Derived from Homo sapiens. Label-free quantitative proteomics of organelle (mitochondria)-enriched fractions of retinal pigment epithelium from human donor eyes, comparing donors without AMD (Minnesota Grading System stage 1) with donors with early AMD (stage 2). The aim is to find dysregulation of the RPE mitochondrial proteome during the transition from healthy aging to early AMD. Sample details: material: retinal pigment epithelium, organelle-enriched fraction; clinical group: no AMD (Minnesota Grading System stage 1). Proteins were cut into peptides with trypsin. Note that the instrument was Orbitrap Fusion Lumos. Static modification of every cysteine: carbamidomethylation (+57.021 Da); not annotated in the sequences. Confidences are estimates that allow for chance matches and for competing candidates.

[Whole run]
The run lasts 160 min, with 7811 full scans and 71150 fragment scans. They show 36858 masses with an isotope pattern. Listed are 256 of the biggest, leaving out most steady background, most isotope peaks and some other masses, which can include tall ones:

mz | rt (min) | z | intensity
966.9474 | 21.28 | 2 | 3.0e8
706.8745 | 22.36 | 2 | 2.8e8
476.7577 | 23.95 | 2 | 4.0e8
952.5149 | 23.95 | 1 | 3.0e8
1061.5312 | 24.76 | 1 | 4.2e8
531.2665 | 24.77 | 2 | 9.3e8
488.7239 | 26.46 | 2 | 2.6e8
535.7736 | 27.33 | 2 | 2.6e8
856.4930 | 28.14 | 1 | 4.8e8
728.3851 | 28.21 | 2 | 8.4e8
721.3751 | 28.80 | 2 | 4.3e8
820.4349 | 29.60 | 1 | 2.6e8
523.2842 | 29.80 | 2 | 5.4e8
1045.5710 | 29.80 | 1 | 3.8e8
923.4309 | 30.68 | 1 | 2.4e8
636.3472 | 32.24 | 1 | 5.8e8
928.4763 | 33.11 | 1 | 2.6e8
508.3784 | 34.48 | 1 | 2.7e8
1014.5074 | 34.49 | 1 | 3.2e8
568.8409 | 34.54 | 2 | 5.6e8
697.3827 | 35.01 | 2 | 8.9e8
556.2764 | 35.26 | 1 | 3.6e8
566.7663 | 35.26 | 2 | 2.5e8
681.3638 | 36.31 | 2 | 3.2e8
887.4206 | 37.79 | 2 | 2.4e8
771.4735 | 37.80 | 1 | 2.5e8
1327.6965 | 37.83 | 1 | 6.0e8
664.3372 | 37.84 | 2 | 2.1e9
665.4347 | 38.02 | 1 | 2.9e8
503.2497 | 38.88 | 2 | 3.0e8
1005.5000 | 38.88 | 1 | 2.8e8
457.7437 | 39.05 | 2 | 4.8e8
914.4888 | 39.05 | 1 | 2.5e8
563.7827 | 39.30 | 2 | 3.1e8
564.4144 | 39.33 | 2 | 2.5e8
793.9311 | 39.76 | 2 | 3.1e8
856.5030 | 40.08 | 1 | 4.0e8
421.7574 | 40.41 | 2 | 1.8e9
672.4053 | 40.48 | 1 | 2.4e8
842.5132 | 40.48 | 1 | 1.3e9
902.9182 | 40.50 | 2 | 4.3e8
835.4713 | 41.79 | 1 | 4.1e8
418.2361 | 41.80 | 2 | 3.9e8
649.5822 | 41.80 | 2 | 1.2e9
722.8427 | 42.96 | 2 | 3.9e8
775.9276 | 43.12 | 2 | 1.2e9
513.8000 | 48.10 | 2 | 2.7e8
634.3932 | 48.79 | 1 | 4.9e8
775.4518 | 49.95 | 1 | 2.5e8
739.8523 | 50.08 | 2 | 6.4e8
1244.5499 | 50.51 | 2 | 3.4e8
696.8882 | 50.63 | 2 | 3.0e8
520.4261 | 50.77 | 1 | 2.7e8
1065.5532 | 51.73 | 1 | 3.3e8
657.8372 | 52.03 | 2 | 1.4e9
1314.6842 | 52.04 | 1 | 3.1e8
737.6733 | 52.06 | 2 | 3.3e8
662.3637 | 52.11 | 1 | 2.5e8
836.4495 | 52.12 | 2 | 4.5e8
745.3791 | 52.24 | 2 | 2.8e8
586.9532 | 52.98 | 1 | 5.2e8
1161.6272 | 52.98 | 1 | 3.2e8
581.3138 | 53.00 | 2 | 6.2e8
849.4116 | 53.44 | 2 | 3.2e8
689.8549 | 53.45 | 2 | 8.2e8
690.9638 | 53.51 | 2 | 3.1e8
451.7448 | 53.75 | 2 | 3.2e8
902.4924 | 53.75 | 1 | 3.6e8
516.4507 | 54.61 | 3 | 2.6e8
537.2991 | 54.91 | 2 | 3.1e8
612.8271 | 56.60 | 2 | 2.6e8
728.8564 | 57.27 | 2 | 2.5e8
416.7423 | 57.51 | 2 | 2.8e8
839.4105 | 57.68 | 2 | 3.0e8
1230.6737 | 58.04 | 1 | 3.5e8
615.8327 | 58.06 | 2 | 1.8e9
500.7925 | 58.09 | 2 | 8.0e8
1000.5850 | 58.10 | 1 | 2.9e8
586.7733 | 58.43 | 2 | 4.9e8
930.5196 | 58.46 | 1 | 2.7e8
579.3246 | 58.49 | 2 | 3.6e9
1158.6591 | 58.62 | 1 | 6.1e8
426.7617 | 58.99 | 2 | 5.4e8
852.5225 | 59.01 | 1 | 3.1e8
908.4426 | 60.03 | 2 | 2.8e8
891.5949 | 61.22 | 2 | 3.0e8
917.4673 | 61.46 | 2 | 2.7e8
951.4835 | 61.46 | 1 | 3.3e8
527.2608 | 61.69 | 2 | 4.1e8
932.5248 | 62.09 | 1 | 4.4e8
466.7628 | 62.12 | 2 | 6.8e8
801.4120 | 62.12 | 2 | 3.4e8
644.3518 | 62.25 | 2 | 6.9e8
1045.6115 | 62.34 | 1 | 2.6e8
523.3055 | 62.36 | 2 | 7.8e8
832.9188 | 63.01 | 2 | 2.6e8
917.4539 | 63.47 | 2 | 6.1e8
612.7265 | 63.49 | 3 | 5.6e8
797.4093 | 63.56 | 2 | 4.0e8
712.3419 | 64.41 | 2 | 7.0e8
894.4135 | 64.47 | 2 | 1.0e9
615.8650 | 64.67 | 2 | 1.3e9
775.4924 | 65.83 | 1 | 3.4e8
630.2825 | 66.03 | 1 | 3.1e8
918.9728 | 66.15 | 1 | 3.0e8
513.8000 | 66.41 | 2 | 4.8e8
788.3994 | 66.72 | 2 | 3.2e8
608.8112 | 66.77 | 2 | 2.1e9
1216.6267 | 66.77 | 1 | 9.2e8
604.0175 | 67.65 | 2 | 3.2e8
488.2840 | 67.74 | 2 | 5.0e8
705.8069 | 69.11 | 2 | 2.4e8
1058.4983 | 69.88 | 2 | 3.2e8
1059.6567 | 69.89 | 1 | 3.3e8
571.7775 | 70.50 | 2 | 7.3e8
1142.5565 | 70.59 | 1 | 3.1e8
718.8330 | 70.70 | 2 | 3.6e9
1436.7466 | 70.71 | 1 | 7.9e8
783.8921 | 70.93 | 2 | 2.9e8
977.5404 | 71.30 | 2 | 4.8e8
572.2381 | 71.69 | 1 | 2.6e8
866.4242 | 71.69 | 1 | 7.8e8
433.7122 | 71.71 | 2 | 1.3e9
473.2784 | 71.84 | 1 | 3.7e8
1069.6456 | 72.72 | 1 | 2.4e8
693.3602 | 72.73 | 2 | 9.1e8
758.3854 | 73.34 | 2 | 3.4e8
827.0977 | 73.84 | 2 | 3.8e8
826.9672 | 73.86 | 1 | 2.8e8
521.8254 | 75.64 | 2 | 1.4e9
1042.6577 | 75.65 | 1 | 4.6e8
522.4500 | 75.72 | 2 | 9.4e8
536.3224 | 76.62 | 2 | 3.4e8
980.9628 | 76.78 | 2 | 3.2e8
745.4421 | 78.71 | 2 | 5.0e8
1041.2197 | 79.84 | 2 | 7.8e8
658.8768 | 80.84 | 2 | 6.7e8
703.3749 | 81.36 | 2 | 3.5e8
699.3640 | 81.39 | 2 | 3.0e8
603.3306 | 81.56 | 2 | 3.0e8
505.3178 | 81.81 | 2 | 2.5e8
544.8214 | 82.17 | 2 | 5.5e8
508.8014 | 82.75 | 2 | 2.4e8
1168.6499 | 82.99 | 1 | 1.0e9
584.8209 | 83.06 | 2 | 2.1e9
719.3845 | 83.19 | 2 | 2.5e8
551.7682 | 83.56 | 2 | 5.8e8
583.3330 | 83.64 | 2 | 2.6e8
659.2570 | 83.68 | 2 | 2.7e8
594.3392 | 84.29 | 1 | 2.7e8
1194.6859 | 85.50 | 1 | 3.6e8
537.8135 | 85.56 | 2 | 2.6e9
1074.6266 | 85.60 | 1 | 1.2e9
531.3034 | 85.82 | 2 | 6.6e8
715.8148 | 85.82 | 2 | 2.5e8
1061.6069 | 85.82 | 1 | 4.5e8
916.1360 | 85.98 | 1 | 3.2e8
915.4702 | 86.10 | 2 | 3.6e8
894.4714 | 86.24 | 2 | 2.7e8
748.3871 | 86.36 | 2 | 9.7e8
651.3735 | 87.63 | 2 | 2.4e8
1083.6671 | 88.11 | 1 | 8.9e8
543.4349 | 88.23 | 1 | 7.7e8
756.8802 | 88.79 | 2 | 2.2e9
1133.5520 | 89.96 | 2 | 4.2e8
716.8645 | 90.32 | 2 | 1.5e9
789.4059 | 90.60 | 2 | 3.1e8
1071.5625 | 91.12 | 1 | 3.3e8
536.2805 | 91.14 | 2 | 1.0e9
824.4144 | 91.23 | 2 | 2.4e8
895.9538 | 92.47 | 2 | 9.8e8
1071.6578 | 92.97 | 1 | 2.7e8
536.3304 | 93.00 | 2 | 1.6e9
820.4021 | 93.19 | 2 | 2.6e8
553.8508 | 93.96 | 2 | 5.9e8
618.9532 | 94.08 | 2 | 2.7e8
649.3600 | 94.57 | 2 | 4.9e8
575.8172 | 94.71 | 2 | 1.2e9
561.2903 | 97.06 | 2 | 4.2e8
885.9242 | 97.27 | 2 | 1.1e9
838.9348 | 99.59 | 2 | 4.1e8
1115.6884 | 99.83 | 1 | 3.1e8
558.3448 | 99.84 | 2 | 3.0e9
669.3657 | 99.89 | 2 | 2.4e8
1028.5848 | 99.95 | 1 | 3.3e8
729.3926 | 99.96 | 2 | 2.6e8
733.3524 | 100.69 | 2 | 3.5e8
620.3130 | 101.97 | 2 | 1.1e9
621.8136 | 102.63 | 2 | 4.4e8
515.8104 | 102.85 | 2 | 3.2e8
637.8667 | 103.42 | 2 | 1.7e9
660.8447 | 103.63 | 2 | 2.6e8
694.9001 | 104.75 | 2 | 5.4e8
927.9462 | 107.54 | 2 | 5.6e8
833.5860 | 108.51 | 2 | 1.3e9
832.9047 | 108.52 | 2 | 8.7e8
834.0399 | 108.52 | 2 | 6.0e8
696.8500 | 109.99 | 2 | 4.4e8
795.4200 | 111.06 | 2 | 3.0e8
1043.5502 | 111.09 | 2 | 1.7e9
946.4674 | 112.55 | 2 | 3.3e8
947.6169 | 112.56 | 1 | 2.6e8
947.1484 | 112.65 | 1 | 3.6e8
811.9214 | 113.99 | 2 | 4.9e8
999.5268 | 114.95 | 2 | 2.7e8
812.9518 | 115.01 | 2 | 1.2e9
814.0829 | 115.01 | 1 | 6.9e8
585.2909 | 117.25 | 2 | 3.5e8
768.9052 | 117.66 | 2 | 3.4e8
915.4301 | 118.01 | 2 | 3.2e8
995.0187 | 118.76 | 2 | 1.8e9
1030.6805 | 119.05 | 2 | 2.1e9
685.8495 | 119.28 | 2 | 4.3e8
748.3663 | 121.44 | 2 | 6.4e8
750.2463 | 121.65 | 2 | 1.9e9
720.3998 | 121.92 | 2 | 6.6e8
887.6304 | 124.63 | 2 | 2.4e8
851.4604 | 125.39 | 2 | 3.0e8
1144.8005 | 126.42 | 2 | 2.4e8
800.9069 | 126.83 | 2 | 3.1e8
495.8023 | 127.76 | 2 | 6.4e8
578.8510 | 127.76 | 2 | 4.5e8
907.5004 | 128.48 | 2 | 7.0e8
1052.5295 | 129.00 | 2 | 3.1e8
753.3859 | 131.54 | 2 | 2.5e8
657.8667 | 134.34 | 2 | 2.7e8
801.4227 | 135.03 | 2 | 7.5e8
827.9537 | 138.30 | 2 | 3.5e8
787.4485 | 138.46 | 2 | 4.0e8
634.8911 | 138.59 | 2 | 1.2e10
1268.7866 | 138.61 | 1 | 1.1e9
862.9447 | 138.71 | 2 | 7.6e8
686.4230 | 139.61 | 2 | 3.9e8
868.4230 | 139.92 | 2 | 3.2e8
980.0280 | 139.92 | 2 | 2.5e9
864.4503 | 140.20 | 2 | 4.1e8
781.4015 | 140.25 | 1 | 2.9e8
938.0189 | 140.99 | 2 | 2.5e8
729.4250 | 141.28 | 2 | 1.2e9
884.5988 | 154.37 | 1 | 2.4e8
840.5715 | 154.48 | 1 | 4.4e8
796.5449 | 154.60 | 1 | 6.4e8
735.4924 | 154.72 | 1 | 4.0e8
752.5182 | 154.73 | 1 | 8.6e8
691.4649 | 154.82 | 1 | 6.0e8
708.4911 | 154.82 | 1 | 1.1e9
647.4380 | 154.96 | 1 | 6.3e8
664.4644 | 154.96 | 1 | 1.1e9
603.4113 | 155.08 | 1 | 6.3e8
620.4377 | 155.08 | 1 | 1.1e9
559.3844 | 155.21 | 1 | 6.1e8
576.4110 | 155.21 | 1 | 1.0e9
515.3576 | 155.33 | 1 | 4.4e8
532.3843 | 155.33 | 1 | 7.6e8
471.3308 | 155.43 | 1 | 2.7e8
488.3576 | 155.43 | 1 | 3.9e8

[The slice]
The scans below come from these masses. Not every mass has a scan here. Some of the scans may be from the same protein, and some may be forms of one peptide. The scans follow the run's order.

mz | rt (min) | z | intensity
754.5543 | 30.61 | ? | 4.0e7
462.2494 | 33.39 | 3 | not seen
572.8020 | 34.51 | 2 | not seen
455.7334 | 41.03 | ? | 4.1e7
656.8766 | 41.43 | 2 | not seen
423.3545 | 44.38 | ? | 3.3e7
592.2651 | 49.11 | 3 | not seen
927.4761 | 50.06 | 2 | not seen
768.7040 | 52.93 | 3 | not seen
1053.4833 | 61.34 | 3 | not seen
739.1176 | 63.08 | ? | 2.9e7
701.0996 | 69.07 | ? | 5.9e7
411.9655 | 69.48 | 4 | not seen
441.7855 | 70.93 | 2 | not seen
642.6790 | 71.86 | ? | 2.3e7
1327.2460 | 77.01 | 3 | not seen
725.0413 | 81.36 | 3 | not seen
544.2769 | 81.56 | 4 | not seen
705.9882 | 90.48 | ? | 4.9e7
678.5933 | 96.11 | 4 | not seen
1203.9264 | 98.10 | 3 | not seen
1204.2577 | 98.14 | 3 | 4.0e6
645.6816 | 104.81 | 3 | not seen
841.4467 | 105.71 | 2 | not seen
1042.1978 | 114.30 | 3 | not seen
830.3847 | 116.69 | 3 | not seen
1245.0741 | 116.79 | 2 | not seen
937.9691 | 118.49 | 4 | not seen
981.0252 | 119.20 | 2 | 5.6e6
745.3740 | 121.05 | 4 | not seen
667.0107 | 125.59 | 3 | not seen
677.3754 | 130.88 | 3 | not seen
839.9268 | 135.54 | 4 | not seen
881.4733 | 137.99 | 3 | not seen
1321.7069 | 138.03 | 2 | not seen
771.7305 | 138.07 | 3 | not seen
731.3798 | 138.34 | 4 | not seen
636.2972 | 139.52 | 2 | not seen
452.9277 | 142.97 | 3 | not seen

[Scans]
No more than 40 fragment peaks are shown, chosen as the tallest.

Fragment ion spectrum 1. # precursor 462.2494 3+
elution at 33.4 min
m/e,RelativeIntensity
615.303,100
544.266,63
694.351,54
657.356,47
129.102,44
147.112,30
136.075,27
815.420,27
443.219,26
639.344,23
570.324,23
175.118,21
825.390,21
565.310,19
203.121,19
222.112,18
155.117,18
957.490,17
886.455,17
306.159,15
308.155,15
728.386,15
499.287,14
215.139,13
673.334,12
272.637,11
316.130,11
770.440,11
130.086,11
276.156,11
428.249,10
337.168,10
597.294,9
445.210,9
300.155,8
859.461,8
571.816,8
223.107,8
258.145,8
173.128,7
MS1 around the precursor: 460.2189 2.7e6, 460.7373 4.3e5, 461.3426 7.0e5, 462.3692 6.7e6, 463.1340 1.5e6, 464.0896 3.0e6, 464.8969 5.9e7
Leading candidate: KGEIAASIATHMR (confidence 99%)
Peak labels: 175.118 -> y1 | 222.112 -> y3++ | 272.637 -> y4++ | 300.155 -> internal GEI | 306.159 -> y2 | 308.155 -> y5++ | 428.249 -> b4 | 443.219 -> y3 | 499.287 -> b5 | 544.266 -> y4 | 570.324 -> b6 | 597.294 -> y5-H2O | 615.303 -> y5 | 639.344 -> b7-H2O | 657.356 -> b7 | 728.386 -> y6 | 770.440 -> b8 | 815.420 -> y7 | 886.455 -> y8 | 957.490 -> y9

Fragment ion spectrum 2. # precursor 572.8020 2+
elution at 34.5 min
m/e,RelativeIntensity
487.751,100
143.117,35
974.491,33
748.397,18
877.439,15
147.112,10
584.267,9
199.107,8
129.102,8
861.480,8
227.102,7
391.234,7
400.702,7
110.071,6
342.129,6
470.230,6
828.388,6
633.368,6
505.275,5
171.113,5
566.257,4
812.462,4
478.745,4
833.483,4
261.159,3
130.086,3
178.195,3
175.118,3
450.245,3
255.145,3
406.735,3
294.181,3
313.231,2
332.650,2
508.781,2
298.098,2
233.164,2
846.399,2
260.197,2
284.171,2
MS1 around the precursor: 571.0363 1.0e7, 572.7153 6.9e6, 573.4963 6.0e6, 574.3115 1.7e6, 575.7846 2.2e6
Leading candidate: GIPEDKNPFK (confidence 99%)
Peak labels: 129.102 -> y1-H2O | 130.086 -> y1-NH3 | 143.117 -> a2 | 147.112 -> y1 | 171.113 -> b2 | 199.107 -> internal PE-CO | 227.102 -> internal PE | 294.181 -> y2 | 342.129 -> internal PED | 391.234 -> y3 | 478.745 -> y8-H2O++ | 487.751 -> y8++ | 505.275 -> y4 | 584.267 -> internal PEDKN | 633.368 -> y5 | 748.397 -> y6 | 877.439 -> y7 | 974.491 -> y8

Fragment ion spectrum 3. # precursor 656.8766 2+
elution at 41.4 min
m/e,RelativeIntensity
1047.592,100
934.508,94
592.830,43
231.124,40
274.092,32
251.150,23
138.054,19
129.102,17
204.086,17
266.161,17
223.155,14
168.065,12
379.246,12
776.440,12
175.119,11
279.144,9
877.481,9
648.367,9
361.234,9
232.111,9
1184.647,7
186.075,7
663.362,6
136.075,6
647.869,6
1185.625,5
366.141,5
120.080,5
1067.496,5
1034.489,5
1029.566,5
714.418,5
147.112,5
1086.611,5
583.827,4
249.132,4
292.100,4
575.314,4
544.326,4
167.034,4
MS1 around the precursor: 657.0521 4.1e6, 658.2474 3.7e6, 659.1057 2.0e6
Leading candidate: KHLGTLNFGGIR (confidence 99%)
Peak labels: 120.080 -> imm F | 175.119 -> y1 | 223.155 -> internal HL-CO | 249.132 -> b2-NH3 | 251.150 -> internal HL | 266.161 -> b2 | 361.234 -> b3-H2O | 379.246 -> b3 | 583.827 -> y11-H2O++ | 592.830 -> y11++ | 647.869 -> precursor-H2O++ | 648.367 -> precursor-NH3++ | 663.362 -> y6 | 776.440 -> y7 | 877.481 -> y8 | 934.508 -> y9 | 1047.592 -> y10 | 1184.647 -> y11

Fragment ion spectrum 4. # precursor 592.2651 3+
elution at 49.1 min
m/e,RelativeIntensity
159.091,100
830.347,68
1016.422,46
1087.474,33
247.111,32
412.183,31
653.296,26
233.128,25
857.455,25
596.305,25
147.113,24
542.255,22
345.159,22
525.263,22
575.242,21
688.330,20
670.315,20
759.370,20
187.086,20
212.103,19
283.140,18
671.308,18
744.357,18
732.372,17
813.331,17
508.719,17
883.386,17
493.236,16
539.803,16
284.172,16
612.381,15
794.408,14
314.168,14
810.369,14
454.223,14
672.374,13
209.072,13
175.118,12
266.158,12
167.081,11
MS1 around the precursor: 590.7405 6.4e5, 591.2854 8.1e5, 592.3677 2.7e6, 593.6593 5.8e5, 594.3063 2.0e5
Leading candidate: YPNAELAWCQEEHK (confidence 99%)
Peak labels: 147.113 -> y1 | 159.091 -> imm W | 212.103 -> internal PN | 233.128 -> a2 | 283.140 -> internal PNA | 284.172 -> y2 | 314.168 -> internal AEL | 412.183 -> internal PNAE | 508.719 -> y7++ | 525.263 -> internal PNAEL | 542.255 -> y4 | 575.242 -> b5 | 596.305 -> internal PNAELA | 653.296 -> y5-NH3 | 670.315 -> y5 | 671.308 -> b6-NH3 | 688.330 -> b6 | 759.370 -> b7 | 813.331 -> y6-NH3 | 830.347 -> y6 | 1016.422 -> y7 | 1087.474 -> y8

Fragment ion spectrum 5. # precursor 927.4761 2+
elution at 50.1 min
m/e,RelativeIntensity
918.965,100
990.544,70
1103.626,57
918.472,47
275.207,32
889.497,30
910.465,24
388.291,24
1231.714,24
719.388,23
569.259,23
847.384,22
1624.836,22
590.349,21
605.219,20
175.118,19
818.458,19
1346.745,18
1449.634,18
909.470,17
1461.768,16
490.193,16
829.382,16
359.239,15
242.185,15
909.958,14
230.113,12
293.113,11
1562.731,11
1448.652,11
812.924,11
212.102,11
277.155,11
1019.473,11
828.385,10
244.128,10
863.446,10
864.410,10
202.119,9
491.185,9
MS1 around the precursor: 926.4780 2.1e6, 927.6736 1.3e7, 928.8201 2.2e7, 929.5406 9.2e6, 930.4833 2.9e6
Leading candidate: QTYDDKLTAVESDLKK (confidence 99%)
Peak labels: 202.119 -> a2 | 212.102 -> b2-H2O | 230.113 -> b2 | 242.185 -> internal KL | 244.128 -> internal DK | 275.207 -> y2 | 388.291 -> y3 | 490.193 -> b4-H2O | 590.349 -> y5 | 605.219 -> b5-H2O | 719.388 -> y6 | 812.924 -> y14++ | 818.458 -> y7 | 847.384 -> b7-NH3 | 863.446 -> y15++ | 864.410 -> b7 | 889.497 -> y8 | 918.472 -> precursor-H2O++ | 918.965 -> precursor-NH3++ | 990.544 -> y9 | 1019.473 -> b9-NH3 | 1103.626 -> y10 | 1231.714 -> y11 | 1346.745 -> y12 | 1448.652 -> b13-H2O | 1449.634 -> b13-NH3 | 1461.768 -> y13 | 1624.836 -> y14

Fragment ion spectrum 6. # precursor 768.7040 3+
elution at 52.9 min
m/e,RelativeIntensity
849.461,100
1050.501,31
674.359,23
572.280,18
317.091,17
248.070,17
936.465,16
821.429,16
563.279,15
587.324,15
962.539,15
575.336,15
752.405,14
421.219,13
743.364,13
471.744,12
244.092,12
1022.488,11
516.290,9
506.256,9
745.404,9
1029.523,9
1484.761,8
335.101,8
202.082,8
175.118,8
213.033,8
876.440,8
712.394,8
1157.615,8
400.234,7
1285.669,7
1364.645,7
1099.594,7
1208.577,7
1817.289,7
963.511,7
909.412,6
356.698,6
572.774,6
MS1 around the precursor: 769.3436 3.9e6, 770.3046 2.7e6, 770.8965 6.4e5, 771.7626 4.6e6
Leading candidate: SCSVTDAVAEQGHLPPPSAPAGR (confidence 90%)
Peak labels: 175.118 -> y1 | 248.070 -> b2 | 317.091 -> b3-H2O | 335.101 -> b3 | 400.234 -> y4 | 752.405 -> y8 | 849.461 -> y9 | 876.440 -> y18-H2O++ | 962.539 -> y10 | 1099.594 -> y11 | 1484.761 -> y15

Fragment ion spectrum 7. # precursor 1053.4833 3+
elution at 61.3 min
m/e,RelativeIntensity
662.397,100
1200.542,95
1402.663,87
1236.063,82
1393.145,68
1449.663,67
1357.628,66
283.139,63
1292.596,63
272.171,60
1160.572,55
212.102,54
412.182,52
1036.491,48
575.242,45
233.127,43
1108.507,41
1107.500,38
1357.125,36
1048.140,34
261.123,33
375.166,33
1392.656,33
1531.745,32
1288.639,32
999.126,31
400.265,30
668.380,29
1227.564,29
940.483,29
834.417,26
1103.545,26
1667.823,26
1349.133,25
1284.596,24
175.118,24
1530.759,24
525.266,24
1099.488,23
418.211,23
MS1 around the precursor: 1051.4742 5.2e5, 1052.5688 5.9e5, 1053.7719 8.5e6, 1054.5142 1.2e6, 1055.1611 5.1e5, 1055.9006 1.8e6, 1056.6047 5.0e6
Against scan 4, this peptide measures about 1383.65 Da heavier. Shared peaks include that scan's b5. Shifted by that mass, divided by the ion's charge: that scan's y1 to 1530.759 (y12 here), y2 to 1667.823 (y13 here), y7++ to 1200.542 (y18++ here).
Leading candidate: YPNAELAWCQEEHKNQGYYDYVKPR (confidence 99%)
Peak labels: 175.118 -> y1 | 212.102 -> internal PN | 233.127 -> a2 | 261.123 -> b2 | 272.171 -> y2 | 283.139 -> internal PNA | 375.166 -> b3 | 400.265 -> y3 | 412.182 -> internal PNAE | 525.266 -> internal PNAEL | 575.242 -> b5 | 662.397 -> y5 | 834.417 -> y13++ | 940.483 -> y7 | 999.126 -> y24+++ | 1103.545 -> y8 | 1107.500 -> y17++ | 1160.572 -> y9 | 1200.542 -> y18++ | 1236.063 -> y19++ | 1288.639 -> y10 | 1292.596 -> y20++ | 1357.125 -> y21++ | 1357.628 -> y21++ isotope | 1392.656 -> y22++ | 1402.663 -> y11 | 1449.663 -> y23++ | 1530.759 -> y12 | 1667.823 -> y13

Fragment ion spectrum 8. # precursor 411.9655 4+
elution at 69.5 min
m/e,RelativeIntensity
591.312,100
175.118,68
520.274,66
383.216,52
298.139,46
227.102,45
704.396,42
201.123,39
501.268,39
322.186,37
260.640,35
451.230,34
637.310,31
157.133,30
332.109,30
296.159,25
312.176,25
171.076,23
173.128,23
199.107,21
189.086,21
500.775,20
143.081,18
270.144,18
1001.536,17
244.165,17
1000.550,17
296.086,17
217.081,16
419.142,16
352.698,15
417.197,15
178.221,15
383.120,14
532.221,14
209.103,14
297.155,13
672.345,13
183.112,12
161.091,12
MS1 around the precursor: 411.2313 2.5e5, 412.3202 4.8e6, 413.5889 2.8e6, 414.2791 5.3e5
Leading candidate: no reliable match

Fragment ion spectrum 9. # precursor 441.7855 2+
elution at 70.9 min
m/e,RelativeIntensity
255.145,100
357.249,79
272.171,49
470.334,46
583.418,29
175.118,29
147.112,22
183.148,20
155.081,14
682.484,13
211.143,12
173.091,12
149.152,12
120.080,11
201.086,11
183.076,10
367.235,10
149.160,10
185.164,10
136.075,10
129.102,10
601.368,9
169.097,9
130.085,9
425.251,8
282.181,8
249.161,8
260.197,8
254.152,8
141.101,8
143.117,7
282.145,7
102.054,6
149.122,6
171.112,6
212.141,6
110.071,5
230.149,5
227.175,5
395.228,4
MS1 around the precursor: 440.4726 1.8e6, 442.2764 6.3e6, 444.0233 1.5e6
Leading candidate: EAVILPIK (confidence 99%)
Peak labels: 102.054 -> a1 | 129.102 -> y1-H2O | 130.085 -> y1-NH3 | 147.112 -> y1 | 173.091 -> a2 | 183.076 -> b2-H2O | 201.086 -> b2 | 260.197 -> y2 | 282.145 -> b3-H2O | 357.249 -> y3 | 395.228 -> b4-H2O | 470.334 -> y4 | 583.418 -> y5 | 682.484 -> y6

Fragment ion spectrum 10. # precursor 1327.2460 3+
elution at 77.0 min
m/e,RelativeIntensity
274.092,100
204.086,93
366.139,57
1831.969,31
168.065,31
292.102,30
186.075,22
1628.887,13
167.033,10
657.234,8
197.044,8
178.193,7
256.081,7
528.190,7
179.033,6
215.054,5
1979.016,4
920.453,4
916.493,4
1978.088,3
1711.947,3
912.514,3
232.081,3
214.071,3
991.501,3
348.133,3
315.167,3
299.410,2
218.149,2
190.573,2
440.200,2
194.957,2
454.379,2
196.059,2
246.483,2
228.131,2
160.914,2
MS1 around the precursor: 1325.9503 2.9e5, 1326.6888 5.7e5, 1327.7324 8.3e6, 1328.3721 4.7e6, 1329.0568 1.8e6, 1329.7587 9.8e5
Leading candidate: VQSLQTLAANNSALAK plus an N-glycan near 2351 Da; its composition is open (confidence 90%)
Peak labels: 168.065 -> HexNAc-2H2O | 186.075 -> HexNAc-H2O | 204.086 -> HexNAc | 218.149 -> y2 | 228.131 -> b2 | 274.092 -> NeuAc-H2O | 292.102 -> NeuAc | 315.167 -> b3 | 366.139 -> HexHexNAc | 528.190 -> Hex2HexNAc | 657.234 -> HexHexNAcNeuAc | 912.514 -> b9 | 916.493 -> Y1++ | 1628.887 -> Y0 | 1831.969 -> Y1

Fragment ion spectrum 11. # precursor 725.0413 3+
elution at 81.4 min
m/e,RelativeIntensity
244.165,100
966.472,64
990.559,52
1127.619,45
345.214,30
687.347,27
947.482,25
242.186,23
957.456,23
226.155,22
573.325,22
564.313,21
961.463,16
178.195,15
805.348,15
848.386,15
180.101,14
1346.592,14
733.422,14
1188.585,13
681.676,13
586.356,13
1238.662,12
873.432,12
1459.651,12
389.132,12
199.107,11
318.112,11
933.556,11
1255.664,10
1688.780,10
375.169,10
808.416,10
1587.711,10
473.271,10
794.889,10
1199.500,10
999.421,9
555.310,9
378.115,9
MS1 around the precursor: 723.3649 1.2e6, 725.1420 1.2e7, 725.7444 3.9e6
Leading candidate: LKGEMMDLQHGSLFLQTPK (confidence 99%)
Peak labels: 199.107 -> internal TP | 226.155 -> y2-H2O | 242.186 -> b2 | 244.165 -> y2 | 318.112 -> internal GEM | 345.214 -> y3 | 378.115 -> internal MMD | 473.271 -> y4 | 555.310 -> y10-H2O++ | 564.313 -> y10++ | 586.356 -> y5 | 687.347 -> y18+++ | 733.422 -> y6 | 805.348 -> b7 | 873.432 -> y15++ | 957.456 -> y17-H2O++ | 966.472 -> y17++ | 990.559 -> y9 | 1127.619 -> y10 | 1238.662 -> y11-NH3 | 1255.664 -> y11
Apparently also in the isolation window: IM[Oxidation]NLICDPDLTK [z=2] - 375.169 -> b3 | 573.325 -> y5 | 961.463 -> y8 | 1188.585 -> y10

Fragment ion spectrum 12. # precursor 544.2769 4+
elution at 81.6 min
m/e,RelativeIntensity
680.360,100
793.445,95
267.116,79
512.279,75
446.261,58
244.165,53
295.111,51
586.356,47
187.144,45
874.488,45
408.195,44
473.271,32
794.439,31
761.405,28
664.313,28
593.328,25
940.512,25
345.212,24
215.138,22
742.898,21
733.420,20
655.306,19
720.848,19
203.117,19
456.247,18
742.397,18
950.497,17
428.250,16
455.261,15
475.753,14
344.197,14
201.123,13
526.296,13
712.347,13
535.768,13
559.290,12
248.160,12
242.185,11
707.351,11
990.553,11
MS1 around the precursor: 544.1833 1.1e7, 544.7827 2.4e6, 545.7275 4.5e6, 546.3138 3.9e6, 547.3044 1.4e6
Leading candidate: LKGEMMDLQHGSLFLQTPK with an M+1 precursor (confidence 75%); else LKGEMMDLQ[Deamidated]HGSLFLQTPK (confidence 10%); else other (confidence 15%)
Peak labels for the leading candidate: 242.185 -> b2 | 244.165 -> y2 | 345.212 -> y3 | 428.250 -> b4 | 455.261 -> y4-H2O | 456.247 -> y4-NH3 | 473.271 -> y4 | 559.290 -> b5 | 586.356 -> y5 | 655.306 -> b12-H2O++ | 664.313 -> b12++ | 712.347 -> b13-NH3++ | 720.848 -> b13++ | 733.420 -> y6 | 742.397 -> y13++ | 742.898 -> y13++ isotope | 990.553 -> y9

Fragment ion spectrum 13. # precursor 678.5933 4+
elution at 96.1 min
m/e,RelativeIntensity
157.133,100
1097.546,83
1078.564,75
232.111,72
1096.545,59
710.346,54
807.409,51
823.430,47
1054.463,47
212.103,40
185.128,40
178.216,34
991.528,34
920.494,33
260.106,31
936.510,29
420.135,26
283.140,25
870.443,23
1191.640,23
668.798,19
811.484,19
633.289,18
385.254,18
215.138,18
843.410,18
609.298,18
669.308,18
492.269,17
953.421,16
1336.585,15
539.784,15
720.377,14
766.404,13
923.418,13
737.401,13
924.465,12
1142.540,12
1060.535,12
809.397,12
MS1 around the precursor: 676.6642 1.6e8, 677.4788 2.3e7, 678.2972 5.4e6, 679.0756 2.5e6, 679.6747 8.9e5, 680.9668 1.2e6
Leading candidate: ALTNAVAHVDDMPNALSALSDLHAHK (confidence 90%)
Peak labels: 157.133 -> a2 | 185.128 -> b2 | 283.140 -> internal PNA | 492.269 -> y4 | 539.784 -> y10++ | 720.377 -> y6 | 737.401 -> y14++ | 807.409 -> y7 | 809.397 -> y23+++ | 920.494 -> y8 | 991.528 -> y9 | 1078.564 -> y10 | 1191.640 -> y11

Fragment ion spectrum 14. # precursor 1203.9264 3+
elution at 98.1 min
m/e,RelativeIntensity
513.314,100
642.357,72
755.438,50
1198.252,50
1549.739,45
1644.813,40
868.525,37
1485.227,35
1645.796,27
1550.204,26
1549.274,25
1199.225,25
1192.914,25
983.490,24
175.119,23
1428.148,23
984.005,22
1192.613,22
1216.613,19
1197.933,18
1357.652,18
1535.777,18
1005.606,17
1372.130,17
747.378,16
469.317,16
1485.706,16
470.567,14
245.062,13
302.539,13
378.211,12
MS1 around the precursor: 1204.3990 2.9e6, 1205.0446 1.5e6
Leading candidate: TTTWTRPIMQLAEDGASGSATNSNNHLIEPQIR (confidence 90%)
Peak labels: 175.119 -> y1 | 513.314 -> y4 | 642.357 -> y5 | 747.378 -> b6 | 755.438 -> y6 | 868.525 -> y7 | 983.490 -> y19++ | 1197.933 -> precursor-H2O+++ | 1198.252 -> precursor-NH3+++ | 1216.613 -> b10 | 1644.813 -> b14

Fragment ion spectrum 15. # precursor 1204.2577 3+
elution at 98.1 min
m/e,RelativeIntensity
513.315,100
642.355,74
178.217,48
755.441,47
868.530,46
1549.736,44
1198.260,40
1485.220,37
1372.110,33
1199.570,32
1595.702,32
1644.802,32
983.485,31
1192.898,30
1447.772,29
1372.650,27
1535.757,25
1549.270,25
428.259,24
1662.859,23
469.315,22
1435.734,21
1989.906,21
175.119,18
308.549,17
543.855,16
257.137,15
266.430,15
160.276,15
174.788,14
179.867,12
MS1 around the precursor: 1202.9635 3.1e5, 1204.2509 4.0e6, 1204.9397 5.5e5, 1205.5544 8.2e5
Leading candidate: TTTWTRPIMQLAEDGASGSATNSNNHLIEPQIR with an M+1 precursor (confidence 20%); else TTTWTRPIMQLAEDGASGSATNSN[Deamidated]NHLIEPQIR (confidence 15%); else TTTWTRPIMQLAEDGASGSATN[Deamidated]SNNHLIEPQIR (confidence 10%); else TTTWTRPIMQLAEDGASGSATNSNN[Deamidated]HLIEPQIR (confidence 10%); else other (confidence 45%)
Peak labels for the leading candidate: 175.119 -> y1 | 513.315 -> y4 | 642.355 -> y5 | 755.441 -> y6 | 868.530 -> y7 | 983.485 -> y19++ | 1198.260 -> precursor-NH3+++ | 1644.802 -> b14

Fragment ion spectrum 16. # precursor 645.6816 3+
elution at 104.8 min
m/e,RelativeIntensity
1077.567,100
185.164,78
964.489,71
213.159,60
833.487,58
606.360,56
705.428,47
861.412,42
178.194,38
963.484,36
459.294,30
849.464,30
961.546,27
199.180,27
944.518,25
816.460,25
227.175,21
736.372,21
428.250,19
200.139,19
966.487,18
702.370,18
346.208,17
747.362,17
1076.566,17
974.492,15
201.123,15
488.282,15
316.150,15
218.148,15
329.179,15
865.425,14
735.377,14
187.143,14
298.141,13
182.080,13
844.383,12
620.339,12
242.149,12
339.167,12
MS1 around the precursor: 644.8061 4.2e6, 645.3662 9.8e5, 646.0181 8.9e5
Leading candidate: IKN[Deamidated]DFQNLQQVFLQAK (confidence 65%); else IKNDFQ[Deamidated]NLQQVFLQAK (confidence 20%); else IKNDFQN[Deamidated]LQQVFLQAK (confidence 10%)
Peak labels for the leading candidate: 200.139 -> y2-H2O | 201.123 -> y2-NH3 | 218.148 -> y2 | 329.179 -> y3-NH3 | 346.208 -> y3 | 459.294 -> y4 | 488.282 -> internal QVFL | 606.360 -> y5 | 705.428 -> y6 | 747.362 -> b6 | 816.460 -> y7-NH3 | 833.487 -> y7 | 844.383 -> b7-NH3 | 861.412 -> b7 | 944.518 -> y8-NH3 | 961.546 -> y8 | 974.492 -> b8

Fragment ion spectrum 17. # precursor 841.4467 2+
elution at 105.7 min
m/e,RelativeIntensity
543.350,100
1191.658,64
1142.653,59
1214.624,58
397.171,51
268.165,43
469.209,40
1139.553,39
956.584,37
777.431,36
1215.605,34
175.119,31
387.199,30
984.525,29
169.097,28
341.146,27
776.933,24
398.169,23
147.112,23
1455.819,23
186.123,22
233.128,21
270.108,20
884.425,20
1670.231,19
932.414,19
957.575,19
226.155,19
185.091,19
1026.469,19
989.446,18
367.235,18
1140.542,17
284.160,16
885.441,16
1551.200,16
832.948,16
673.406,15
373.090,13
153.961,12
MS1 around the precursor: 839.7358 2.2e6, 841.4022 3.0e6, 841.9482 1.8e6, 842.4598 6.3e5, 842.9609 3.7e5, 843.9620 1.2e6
Leading candidate: APGDQAWTQALPSVIK (confidence 99%)
Peak labels: 147.112 -> y1 | 169.097 -> b2 | 270.108 -> internal PGD | 284.160 -> internal PSV | 341.146 -> b4 | 398.169 -> internal PGDQ | 469.209 -> b5 | 543.350 -> y5 | 832.948 -> precursor-NH3++ | 956.584 -> y9 | 1026.469 -> b10 | 1139.553 -> b11 | 1142.653 -> y10

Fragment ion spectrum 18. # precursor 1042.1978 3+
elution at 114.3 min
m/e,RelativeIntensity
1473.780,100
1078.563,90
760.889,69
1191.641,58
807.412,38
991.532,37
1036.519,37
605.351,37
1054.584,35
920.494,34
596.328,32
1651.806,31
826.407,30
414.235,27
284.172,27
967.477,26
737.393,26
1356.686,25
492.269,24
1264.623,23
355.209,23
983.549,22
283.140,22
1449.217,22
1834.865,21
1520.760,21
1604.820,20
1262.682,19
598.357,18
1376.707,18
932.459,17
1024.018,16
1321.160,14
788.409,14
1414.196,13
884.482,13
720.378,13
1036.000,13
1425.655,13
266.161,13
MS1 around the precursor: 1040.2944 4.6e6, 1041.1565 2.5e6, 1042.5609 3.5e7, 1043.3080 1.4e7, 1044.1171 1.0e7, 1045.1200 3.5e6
Against scan 13, this peptide measures about 413.23 Da heavier. Recurring here: that scan's y4, y6, y7, y8, y9, y10 and y14++. Moved by the same mass: that scan's b2 to 598.357 (b6 here).
Leading candidate: KVADALTNAVAHVDDMPNALSALSDLHAHK (confidence 99%)
Peak labels: 266.161 -> y2-H2O | 283.140 -> internal PNA | 284.172 -> y2 | 355.209 -> y3 | 414.235 -> b4 | 492.269 -> y4 | 596.328 -> b12++ | 598.357 -> b6 | 605.351 -> y5 | 720.378 -> y6 | 737.393 -> y14++ | 760.889 -> b15++ | 807.412 -> y7 | 826.407 -> b16++ | 884.482 -> b9 | 920.494 -> y8 | 967.477 -> b19++ | 983.549 -> b10 | 991.532 -> y9 | 1024.018 -> b20++ | 1036.000 -> y19++ | 1036.519 -> precursor-NH3+++ | 1054.584 -> b11 | 1078.563 -> y10 | 1191.641 -> b12 | 1262.682 -> y12 | 1449.217 -> y28++ | 1473.780 -> y14 | 1520.760 -> b15 | 1604.820 -> y15 | 1651.806 -> b16 | 1834.865 -> y17

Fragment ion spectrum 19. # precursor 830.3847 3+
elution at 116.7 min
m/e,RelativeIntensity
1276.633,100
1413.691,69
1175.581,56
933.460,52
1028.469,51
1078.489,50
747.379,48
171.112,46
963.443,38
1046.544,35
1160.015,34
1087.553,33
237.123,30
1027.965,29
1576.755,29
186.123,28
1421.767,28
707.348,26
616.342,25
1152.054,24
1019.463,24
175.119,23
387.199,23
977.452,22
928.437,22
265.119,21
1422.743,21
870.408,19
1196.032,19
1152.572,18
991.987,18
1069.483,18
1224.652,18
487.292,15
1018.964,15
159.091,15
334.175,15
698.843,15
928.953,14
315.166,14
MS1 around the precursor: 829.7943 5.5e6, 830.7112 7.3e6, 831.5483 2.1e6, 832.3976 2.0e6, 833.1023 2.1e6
Leading candidate: VAYTEADYYHTELWMEQALR (confidence 99%)
Peak labels: 159.091 -> imm W | 171.112 -> b2 | 175.119 -> y1 | 237.123 -> internal YT-CO | 265.119 -> internal YT | 334.175 -> b3 | 616.342 -> y5 | 707.348 -> y11++ | 747.379 -> y6 | 870.408 -> y13++ | 933.460 -> y7 | 963.443 -> y15++ | 1018.964 -> y16-H2O++ | 1019.463 -> y16-H2O++ isotope | 1027.965 -> y16++ | 1028.469 -> y16++ isotope | 1046.544 -> y8 | 1069.483 -> y17-H2O++ | 1078.489 -> y17++ | 1160.015 -> y18++ | 1175.581 -> y9 | 1276.633 -> y10 | 1413.691 -> y11 | 1576.755 -> y12

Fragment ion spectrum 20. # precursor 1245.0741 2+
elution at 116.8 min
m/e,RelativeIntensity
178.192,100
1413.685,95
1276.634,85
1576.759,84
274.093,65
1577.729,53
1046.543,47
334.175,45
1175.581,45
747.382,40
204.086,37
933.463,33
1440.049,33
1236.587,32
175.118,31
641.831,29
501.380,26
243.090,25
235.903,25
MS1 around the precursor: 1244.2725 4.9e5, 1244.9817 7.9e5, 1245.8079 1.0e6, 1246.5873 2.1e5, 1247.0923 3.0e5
Same neutral mass as scan 19, at another charge and at about the same time. Recurring here: that scan's y1, y6, y7, y8, y9, y10, y11 and y12.
Leading candidate: VAYTEADYYHTELWMEQALR (confidence 90%)
Peak labels: 175.118 -> y1 | 334.175 -> b3 | 747.382 -> y6 | 933.463 -> y7 | 1046.543 -> y8 | 1175.581 -> y9 | 1276.634 -> y10 | 1413.685 -> y11 | 1576.759 -> y12

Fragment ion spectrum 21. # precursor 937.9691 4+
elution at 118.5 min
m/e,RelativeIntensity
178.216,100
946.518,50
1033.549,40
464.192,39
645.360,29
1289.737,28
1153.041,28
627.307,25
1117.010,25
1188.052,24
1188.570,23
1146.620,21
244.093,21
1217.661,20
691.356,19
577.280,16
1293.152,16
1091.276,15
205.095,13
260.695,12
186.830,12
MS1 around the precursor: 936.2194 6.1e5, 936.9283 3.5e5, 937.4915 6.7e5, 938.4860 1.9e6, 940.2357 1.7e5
Leading candidate: FGSADN[Deamidated]IAHLKDPLEDGPPEEAARALSGSATLVSSPK (confidence 55%); else other (confidence 45%)
Peak labels: 205.095 -> b2 | 946.518 -> y10 | 1033.549 -> y11 | 1146.620 -> y12 | 1153.041 -> b22++ | 1188.570 -> b23++ | 1217.661 -> y13

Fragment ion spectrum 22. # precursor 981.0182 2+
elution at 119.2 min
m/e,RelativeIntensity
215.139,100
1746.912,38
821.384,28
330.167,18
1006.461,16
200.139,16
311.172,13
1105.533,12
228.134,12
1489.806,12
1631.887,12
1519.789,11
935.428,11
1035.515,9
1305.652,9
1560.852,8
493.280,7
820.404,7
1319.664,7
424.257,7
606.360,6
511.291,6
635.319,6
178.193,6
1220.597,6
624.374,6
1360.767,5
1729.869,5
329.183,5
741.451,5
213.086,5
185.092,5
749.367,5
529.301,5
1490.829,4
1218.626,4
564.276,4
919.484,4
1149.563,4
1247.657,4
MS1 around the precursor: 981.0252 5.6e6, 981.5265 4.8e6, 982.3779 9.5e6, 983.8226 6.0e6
Leading candidate: NITLSLVANPSHLEAADPV (confidence 99%)
Peak labels: 185.092 -> internal PS | 200.139 -> a2 | 213.086 -> internal DP | 215.139 -> y2 | 228.134 -> b2 | 311.172 -> b3-H2O | 329.183 -> b3 | 330.167 -> y3 | 424.257 -> b4-H2O | 511.291 -> b5-H2O | 529.301 -> b5 | 564.276 -> internal PSHLE | 624.374 -> b6-H2O | 635.319 -> internal PSHLEA | 741.451 -> b7 | 1035.515 -> y10 | 1149.563 -> y11 | 1220.597 -> y12 | 1247.657 -> b12 | 1319.664 -> y13 | 1360.767 -> b13 | 1489.806 -> b14 | 1519.789 -> y15 | 1560.852 -> b15 | 1631.887 -> b16 | 1729.869 -> b17-NH3 | 1746.912 -> b17

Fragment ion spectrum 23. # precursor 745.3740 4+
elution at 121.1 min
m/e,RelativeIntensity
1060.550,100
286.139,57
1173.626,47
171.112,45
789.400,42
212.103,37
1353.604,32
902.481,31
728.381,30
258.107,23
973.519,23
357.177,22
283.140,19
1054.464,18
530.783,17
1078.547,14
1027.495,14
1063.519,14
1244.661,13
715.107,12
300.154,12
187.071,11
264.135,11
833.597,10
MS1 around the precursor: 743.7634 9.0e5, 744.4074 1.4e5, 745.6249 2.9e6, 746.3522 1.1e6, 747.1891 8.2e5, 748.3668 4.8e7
Leading candidate: VADALTNAVAHVDDMPNALSALSD[Dehydrated]LHAHK (confidence 20%); else VADALTNAVAHVDDMPNALSALS[Dehydrated]DLHAHK (confidence 15%); else other (confidence 65%)
Peak labels for the leading candidate: 171.112 -> b2 | 187.071 -> internal AD | 212.103 -> internal PN | 258.107 -> internal ADA | 283.140 -> internal PNA | 286.139 -> b3 | 300.154 -> internal DAL | 357.177 -> b4 | 530.783 -> y10++ | 728.381 -> y14++ | 789.400 -> y7 | 902.481 -> y8 | 973.519 -> y9 | 1060.550 -> y10 | 1173.626 -> y11 | 1244.661 -> y12

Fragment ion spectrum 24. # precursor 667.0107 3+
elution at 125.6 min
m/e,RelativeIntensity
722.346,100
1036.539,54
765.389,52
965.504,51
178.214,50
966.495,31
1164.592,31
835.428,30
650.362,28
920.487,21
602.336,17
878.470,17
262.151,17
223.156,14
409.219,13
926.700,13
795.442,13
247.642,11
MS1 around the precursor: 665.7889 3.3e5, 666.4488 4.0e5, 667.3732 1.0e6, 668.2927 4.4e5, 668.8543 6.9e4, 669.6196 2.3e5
Leading candidate: HIVENEIQASIDQIFSR (confidence 99%)
Peak labels: 223.156 -> a2 | 262.151 -> y2 | 409.219 -> y3 | 650.362 -> y5 | 722.346 -> b6 | 765.389 -> y6 | 835.428 -> b7 | 878.470 -> y7 | 965.504 -> y8 | 1036.539 -> y9 | 1164.592 -> y10

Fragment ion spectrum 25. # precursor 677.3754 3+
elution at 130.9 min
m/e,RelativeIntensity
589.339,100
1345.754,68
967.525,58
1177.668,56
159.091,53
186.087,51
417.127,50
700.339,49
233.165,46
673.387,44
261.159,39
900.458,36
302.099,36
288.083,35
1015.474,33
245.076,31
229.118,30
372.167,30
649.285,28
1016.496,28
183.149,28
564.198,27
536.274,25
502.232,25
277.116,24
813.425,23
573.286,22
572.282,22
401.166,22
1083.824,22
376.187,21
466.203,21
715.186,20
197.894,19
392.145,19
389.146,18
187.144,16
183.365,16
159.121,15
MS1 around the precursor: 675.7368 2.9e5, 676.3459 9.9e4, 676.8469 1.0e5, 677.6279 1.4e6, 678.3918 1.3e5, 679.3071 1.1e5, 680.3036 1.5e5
Leading candidate: GQWVTLPAPLDTINVHLR (confidence 90%)
Peak labels: 159.091 -> imm W | 186.087 -> b2 | 372.167 -> b3 | 572.282 -> b5 | 589.339 -> y10++ | 673.387 -> y12++ | 967.525 -> y8 | 1177.668 -> y10 | 1345.754 -> y12

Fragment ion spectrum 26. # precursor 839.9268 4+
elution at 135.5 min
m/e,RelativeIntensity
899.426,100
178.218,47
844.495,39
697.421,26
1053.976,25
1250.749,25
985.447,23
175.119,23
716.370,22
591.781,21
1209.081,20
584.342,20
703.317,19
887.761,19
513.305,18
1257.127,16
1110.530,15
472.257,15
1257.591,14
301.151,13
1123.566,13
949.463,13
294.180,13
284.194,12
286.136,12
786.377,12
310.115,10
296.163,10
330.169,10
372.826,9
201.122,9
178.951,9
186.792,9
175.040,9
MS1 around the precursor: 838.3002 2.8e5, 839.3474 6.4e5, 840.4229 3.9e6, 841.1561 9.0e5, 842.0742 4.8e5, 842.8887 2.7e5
Leading candidate: KGDLVAIFPPVLHGDPEIFEAPEEFRYDR (confidence 90%)
Peak labels: 175.119 -> y1 | 294.180 -> internal PPV | 301.151 -> b3 | 310.115 -> internal HGD | 513.305 -> b5 | 584.342 -> b6 | 591.781 -> y9++ | 697.421 -> b7 | 786.377 -> y12++ | 844.495 -> b8 | 899.426 -> y14++ | 985.447 -> y16++ | 1053.976 -> y17++ | 1110.530 -> y18++ | 1250.749 -> b12 | 1257.127 -> y21++

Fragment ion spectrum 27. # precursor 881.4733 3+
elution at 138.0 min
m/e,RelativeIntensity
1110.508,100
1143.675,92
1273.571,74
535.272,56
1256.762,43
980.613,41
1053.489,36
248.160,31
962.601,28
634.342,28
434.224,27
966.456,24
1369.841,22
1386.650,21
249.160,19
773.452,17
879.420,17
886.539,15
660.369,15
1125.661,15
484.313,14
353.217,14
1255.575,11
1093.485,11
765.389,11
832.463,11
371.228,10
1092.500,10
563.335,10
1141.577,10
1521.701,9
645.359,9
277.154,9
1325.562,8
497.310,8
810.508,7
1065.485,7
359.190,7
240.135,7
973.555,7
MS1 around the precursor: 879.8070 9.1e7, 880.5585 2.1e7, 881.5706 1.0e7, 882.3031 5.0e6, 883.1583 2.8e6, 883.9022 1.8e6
Leading candidate: GLSLLKPLGTYILYGSSNMVTGETK (confidence 99%)
Peak labels: 240.135 -> b3-H2O | 248.160 -> y2 | 249.160 -> internal YI-CO | 277.154 -> internal YI | 353.217 -> b4-H2O | 359.190 -> y3-H2O | 371.228 -> b4 | 434.224 -> y4 | 484.313 -> b5 | 535.272 -> y5 | 563.335 -> b11-H2O++ | 634.342 -> y6 | 645.359 -> internal PLGTYI | 765.389 -> y7 | 879.420 -> y8 | 962.601 -> b10-H2O | 966.456 -> y9 | 980.613 -> b10 | 1053.489 -> y10 | 1092.500 -> y11-H2O | 1093.485 -> y11-NH3 | 1110.508 -> y11 | 1125.661 -> b11-H2O | 1143.675 -> b11 | 1255.575 -> y12-H2O | 1256.762 -> b12 | 1273.571 -> y12 | 1369.841 -> b13 | 1386.650 -> y13

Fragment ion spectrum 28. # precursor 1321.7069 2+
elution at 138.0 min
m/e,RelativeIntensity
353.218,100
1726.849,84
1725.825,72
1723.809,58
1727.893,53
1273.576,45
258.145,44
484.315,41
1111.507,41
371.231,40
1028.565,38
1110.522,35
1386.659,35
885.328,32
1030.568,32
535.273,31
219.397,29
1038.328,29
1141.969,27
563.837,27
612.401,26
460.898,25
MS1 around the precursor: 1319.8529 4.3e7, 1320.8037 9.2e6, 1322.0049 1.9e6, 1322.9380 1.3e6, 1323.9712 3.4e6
The same neutral mass as scan 27, in a different charge state and at about the same time. Recurring here: that scan's b4, b5, y5, y11, y12 and y13.
Leading candidate: GLSLLKPLGTYILYGSSNMVTGETK (confidence 90%)
Peak labels: 258.145 -> b3 | 353.218 -> b4-H2O | 371.231 -> b4 | 484.315 -> b5 | 535.273 -> y5 | 612.401 -> b6 | 1110.522 -> y11 | 1273.576 -> y12 | 1386.659 -> y13

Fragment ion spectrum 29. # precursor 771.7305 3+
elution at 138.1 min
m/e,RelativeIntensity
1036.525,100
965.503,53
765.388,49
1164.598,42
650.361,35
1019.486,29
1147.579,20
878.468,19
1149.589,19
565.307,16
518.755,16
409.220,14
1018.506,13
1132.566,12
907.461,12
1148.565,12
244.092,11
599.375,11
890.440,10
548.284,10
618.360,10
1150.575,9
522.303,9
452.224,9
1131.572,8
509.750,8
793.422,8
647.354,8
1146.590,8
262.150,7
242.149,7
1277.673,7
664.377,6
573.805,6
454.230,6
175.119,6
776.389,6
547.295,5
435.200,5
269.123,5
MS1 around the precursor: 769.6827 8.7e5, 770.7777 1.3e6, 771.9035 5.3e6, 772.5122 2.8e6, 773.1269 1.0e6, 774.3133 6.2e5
Relative to scan 24, the neutral mass is about 314.16 Da heavier. Recurring here: that scan's y2, y3, y5, y6, y7, y8 and y10. Moved by the same mass: that scan's b7 to 1149.589 (b10 here).
Leading candidate: QSVHIVENEIQASIDQIFSR (confidence 99%)
Peak labels: 175.119 -> y1 | 242.149 -> internal IQ | 244.092 -> internal EN | 262.150 -> y2 | 409.220 -> y3 | 435.200 -> b4-NH3 | 452.224 -> b4 | 454.230 -> b8++ | 509.750 -> b9-H2O++ | 518.755 -> b9++ | 522.303 -> y4 | 547.295 -> b5-H2O | 548.284 -> b5-NH3 | 565.307 -> b5 | 647.354 -> b6-NH3 | 650.361 -> y5 | 664.377 -> b6 | 765.388 -> y6 | 776.389 -> b7-NH3 | 793.422 -> b7 | 878.468 -> y7 | 890.440 -> b8-NH3 | 907.461 -> b8 | 965.503 -> y8 | 1019.486 -> b9-NH3 | 1131.572 -> b10-H2O | 1132.566 -> b10-NH3 | 1146.590 -> y10-H2O | 1147.579 -> y10-NH3 | 1149.589 -> b10 | 1164.598 -> y10

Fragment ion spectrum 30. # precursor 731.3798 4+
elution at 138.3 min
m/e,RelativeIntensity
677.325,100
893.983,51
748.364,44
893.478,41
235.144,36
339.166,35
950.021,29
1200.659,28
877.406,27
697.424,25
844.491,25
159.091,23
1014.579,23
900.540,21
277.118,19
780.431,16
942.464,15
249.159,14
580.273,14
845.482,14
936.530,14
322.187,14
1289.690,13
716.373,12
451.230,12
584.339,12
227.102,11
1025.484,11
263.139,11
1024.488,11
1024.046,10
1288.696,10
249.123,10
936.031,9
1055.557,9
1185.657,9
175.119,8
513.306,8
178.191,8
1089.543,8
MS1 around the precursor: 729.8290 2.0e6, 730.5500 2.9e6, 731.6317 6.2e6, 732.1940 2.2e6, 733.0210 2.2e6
Relative to scan 26, the neutral mass is about 434.19 Da lighter. Recurring here: scan 26's b5, b6, b7, b8 and y1.
Leading candidate: KGDLVAIFPPVLHGDPEIFEAPEEFR (confidence 99%)
Peak labels: 175.119 -> y1 | 227.102 -> internal PE | 249.123 -> internal FE-CO | 277.118 -> internal FE | 322.187 -> y2 | 339.166 -> y5++ | 451.230 -> y3 | 513.306 -> b5 | 580.273 -> y4 | 584.339 -> b6 | 677.325 -> y5 | 697.424 -> b7 | 748.364 -> y6 | 780.431 -> b15++ | 844.491 -> b8 | 877.406 -> y7 | 893.478 -> b17++ | 893.983 -> b17++ isotope | 950.021 -> b18++

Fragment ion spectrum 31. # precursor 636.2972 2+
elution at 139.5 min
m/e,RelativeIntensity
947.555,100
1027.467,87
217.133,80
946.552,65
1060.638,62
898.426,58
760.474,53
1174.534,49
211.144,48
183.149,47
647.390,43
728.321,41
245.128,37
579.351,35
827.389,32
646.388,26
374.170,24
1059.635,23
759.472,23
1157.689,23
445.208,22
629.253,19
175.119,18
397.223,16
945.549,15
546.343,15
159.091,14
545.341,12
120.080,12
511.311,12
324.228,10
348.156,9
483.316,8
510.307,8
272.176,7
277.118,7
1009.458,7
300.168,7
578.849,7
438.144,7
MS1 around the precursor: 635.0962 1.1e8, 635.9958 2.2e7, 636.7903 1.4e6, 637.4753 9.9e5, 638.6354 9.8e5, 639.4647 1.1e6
Leading candidate: PFEAVVCMYR (confidence 99%)
Peak labels: 120.080 -> imm F | 175.119 -> y1 | 217.133 -> a2 | 245.128 -> b2 | 277.118 -> internal FE | 348.156 -> internal FEA | 374.170 -> b3 | 445.208 -> b4 | 629.253 -> y4 | 728.321 -> y5 | 827.389 -> y6 | 898.426 -> y7 | 1009.458 -> y8-H2O | 1027.467 -> y8 | 1174.534 -> y9

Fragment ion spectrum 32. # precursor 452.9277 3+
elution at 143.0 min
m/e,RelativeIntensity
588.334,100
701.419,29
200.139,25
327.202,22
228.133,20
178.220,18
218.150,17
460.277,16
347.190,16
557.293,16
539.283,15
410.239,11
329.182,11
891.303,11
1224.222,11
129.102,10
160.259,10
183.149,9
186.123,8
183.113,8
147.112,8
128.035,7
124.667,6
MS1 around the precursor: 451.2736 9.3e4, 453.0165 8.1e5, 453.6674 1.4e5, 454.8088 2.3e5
Leading candidate: NLVTEVLGALEAK (confidence 99%)
Peak labels: 129.102 -> y1-H2O | 147.112 -> y1 | 200.139 -> a2 | 218.150 -> y2 | 228.133 -> b2 | 327.202 -> b3 | 329.182 -> y3-H2O | 347.190 -> y3 | 410.239 -> b4-H2O | 460.277 -> y4 | 539.283 -> b5-H2O | 557.293 -> b5 | 588.334 -> y6 | 701.419 -> y7

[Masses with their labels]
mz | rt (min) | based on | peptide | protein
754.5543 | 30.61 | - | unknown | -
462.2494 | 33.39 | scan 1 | KGEIAASIATHMR | SCO1
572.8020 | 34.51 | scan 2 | GIPEDKNPFK | GNGT1 (or a close relative)
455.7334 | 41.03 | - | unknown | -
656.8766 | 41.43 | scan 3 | KHLGTLNFGGIR | ATP6V0A1
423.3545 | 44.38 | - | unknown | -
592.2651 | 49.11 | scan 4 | YPNAELAWCQEEHK | OGDH
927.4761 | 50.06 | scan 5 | QTYDDKLTAVESDLKK | COLEC12
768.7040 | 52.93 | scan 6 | SCSVTDAVAEQGHLPPPSAPAGR | NEDD4L
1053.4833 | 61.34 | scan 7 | YPNAELAWCQEEHKNQGYYDYVKPR | OGDH
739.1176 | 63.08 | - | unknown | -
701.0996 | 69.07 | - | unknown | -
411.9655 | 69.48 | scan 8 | unknown | -
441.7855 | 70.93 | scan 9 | EAVILPIK | VPS4A (or a close relative)
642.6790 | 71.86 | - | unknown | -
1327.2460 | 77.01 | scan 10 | VQSLQTLAANNSALAK carrying about 2351 Da of N-glycan of unsettled composition | COLEC12
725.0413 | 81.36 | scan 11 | LKGEMMDLQHGSLFLQTPK | LDHB
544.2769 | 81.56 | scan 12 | LKGEMMDLQHGSLFLQTPK with an M+1 precursor (uncertain) | LDHB
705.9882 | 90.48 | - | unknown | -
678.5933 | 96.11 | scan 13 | ALTNAVAHVDDMPNALSALSDLHAHK | HBA1 (or a close relative)
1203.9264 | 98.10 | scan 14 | TTTWTRPIMQLAEDGASGSATNSNNHLIEPQIR | NEDD4L
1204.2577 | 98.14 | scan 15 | TTTWTRPIMQLAEDGASGSATNSNNHLIEPQIR with an M+1 precursor (only a guess) | NEDD4L, if the peptide is right
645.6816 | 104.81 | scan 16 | IKN[Deamidated]DFQNLQQVFLQAK (site uncertain) | COLEC12
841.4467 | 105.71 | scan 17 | APGDQAWTQALPSVIK | DGLUCY
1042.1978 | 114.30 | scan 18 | KVADALTNAVAHVDDMPNALSALSDLHAHK | HBA1 (or a close relative)
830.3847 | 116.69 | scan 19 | VAYTEADYYHTELWMEQALR | P4HA1
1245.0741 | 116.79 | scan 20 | VAYTEADYYHTELWMEQALR | P4HA1
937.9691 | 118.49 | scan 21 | FGSADN[Deamidated]IAHLKDPLEDGPPEEAARALSGSATLVSSPK (uncertain) | TMCC2, if the peptide is right
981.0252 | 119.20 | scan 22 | NITLSLVANPSHLEAADPV | OGDH
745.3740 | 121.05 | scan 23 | VADALTNAVAHVDDMPNALSALSD[Dehydrated]LHAHK (only a guess) | HBA1 (or a close relative), if the peptide is right
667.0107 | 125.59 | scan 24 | HIVENEIQASIDQIFSR | GOSR2
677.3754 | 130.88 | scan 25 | GQWVTLPAPLDTINVHLR | GAA
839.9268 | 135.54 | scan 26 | KGDLVAIFPPVLHGDPEIFEAPEEFRYDR | CYP7B1
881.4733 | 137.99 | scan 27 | GLSLLKPLGTYILYGSSNMVTGETK | VAT1L
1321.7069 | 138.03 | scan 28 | GLSLLKPLGTYILYGSSNMVTGETK | VAT1L
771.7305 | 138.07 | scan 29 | QSVHIVENEIQASIDQIFSR | GOSR2
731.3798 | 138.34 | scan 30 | KGDLVAIFPPVLHGDPEIFEAPEEFR | CYP7B1
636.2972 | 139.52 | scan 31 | PFEAVVCMYR | RDH10
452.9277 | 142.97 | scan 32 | NLVTEVLGALEAK | REEP6

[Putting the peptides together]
- Scans 4, 7 and 22: 3 peptides of 2-oxoglutarate dehydrogenase complex component E1 (OGDH, Q02218). These scans cover residues 365-383 and 948-972 of its 1023 residues.
- Scans 5, 10 and 16: 3 peptides of Collectin-12 (COLEC12, Q5KU26). These scans cover residues 77-92, 237-252 and 262-277 of its 742 residues.
- Scans 6 and 14: 2 peptides of E3 ubiquitin-protein ligase NEDD4-like (NEDD4L, Q96PU5). These scans cover residues 340-362 and 410-442 of its 975 residues. Scan 15 may belong here too.
- Scans 13 and 18: 2 peptides of Hemoglobin subunit alpha (HBA1, P69905). These scans cover residues 62-91 of its 142 residues. Scan 23 may belong here too.
- Scans 24 and 29: 2 peptides of Golgi SNAP receptor complex member 2 (GOSR2, O14653). These scans cover residues 28-47 of its 212 residues.
- Scans 26 and 30: 2 peptides of Cytochrome P450 7B1 (CYP7B1, O75881). These scans cover residues 389-417 of its 506 residues.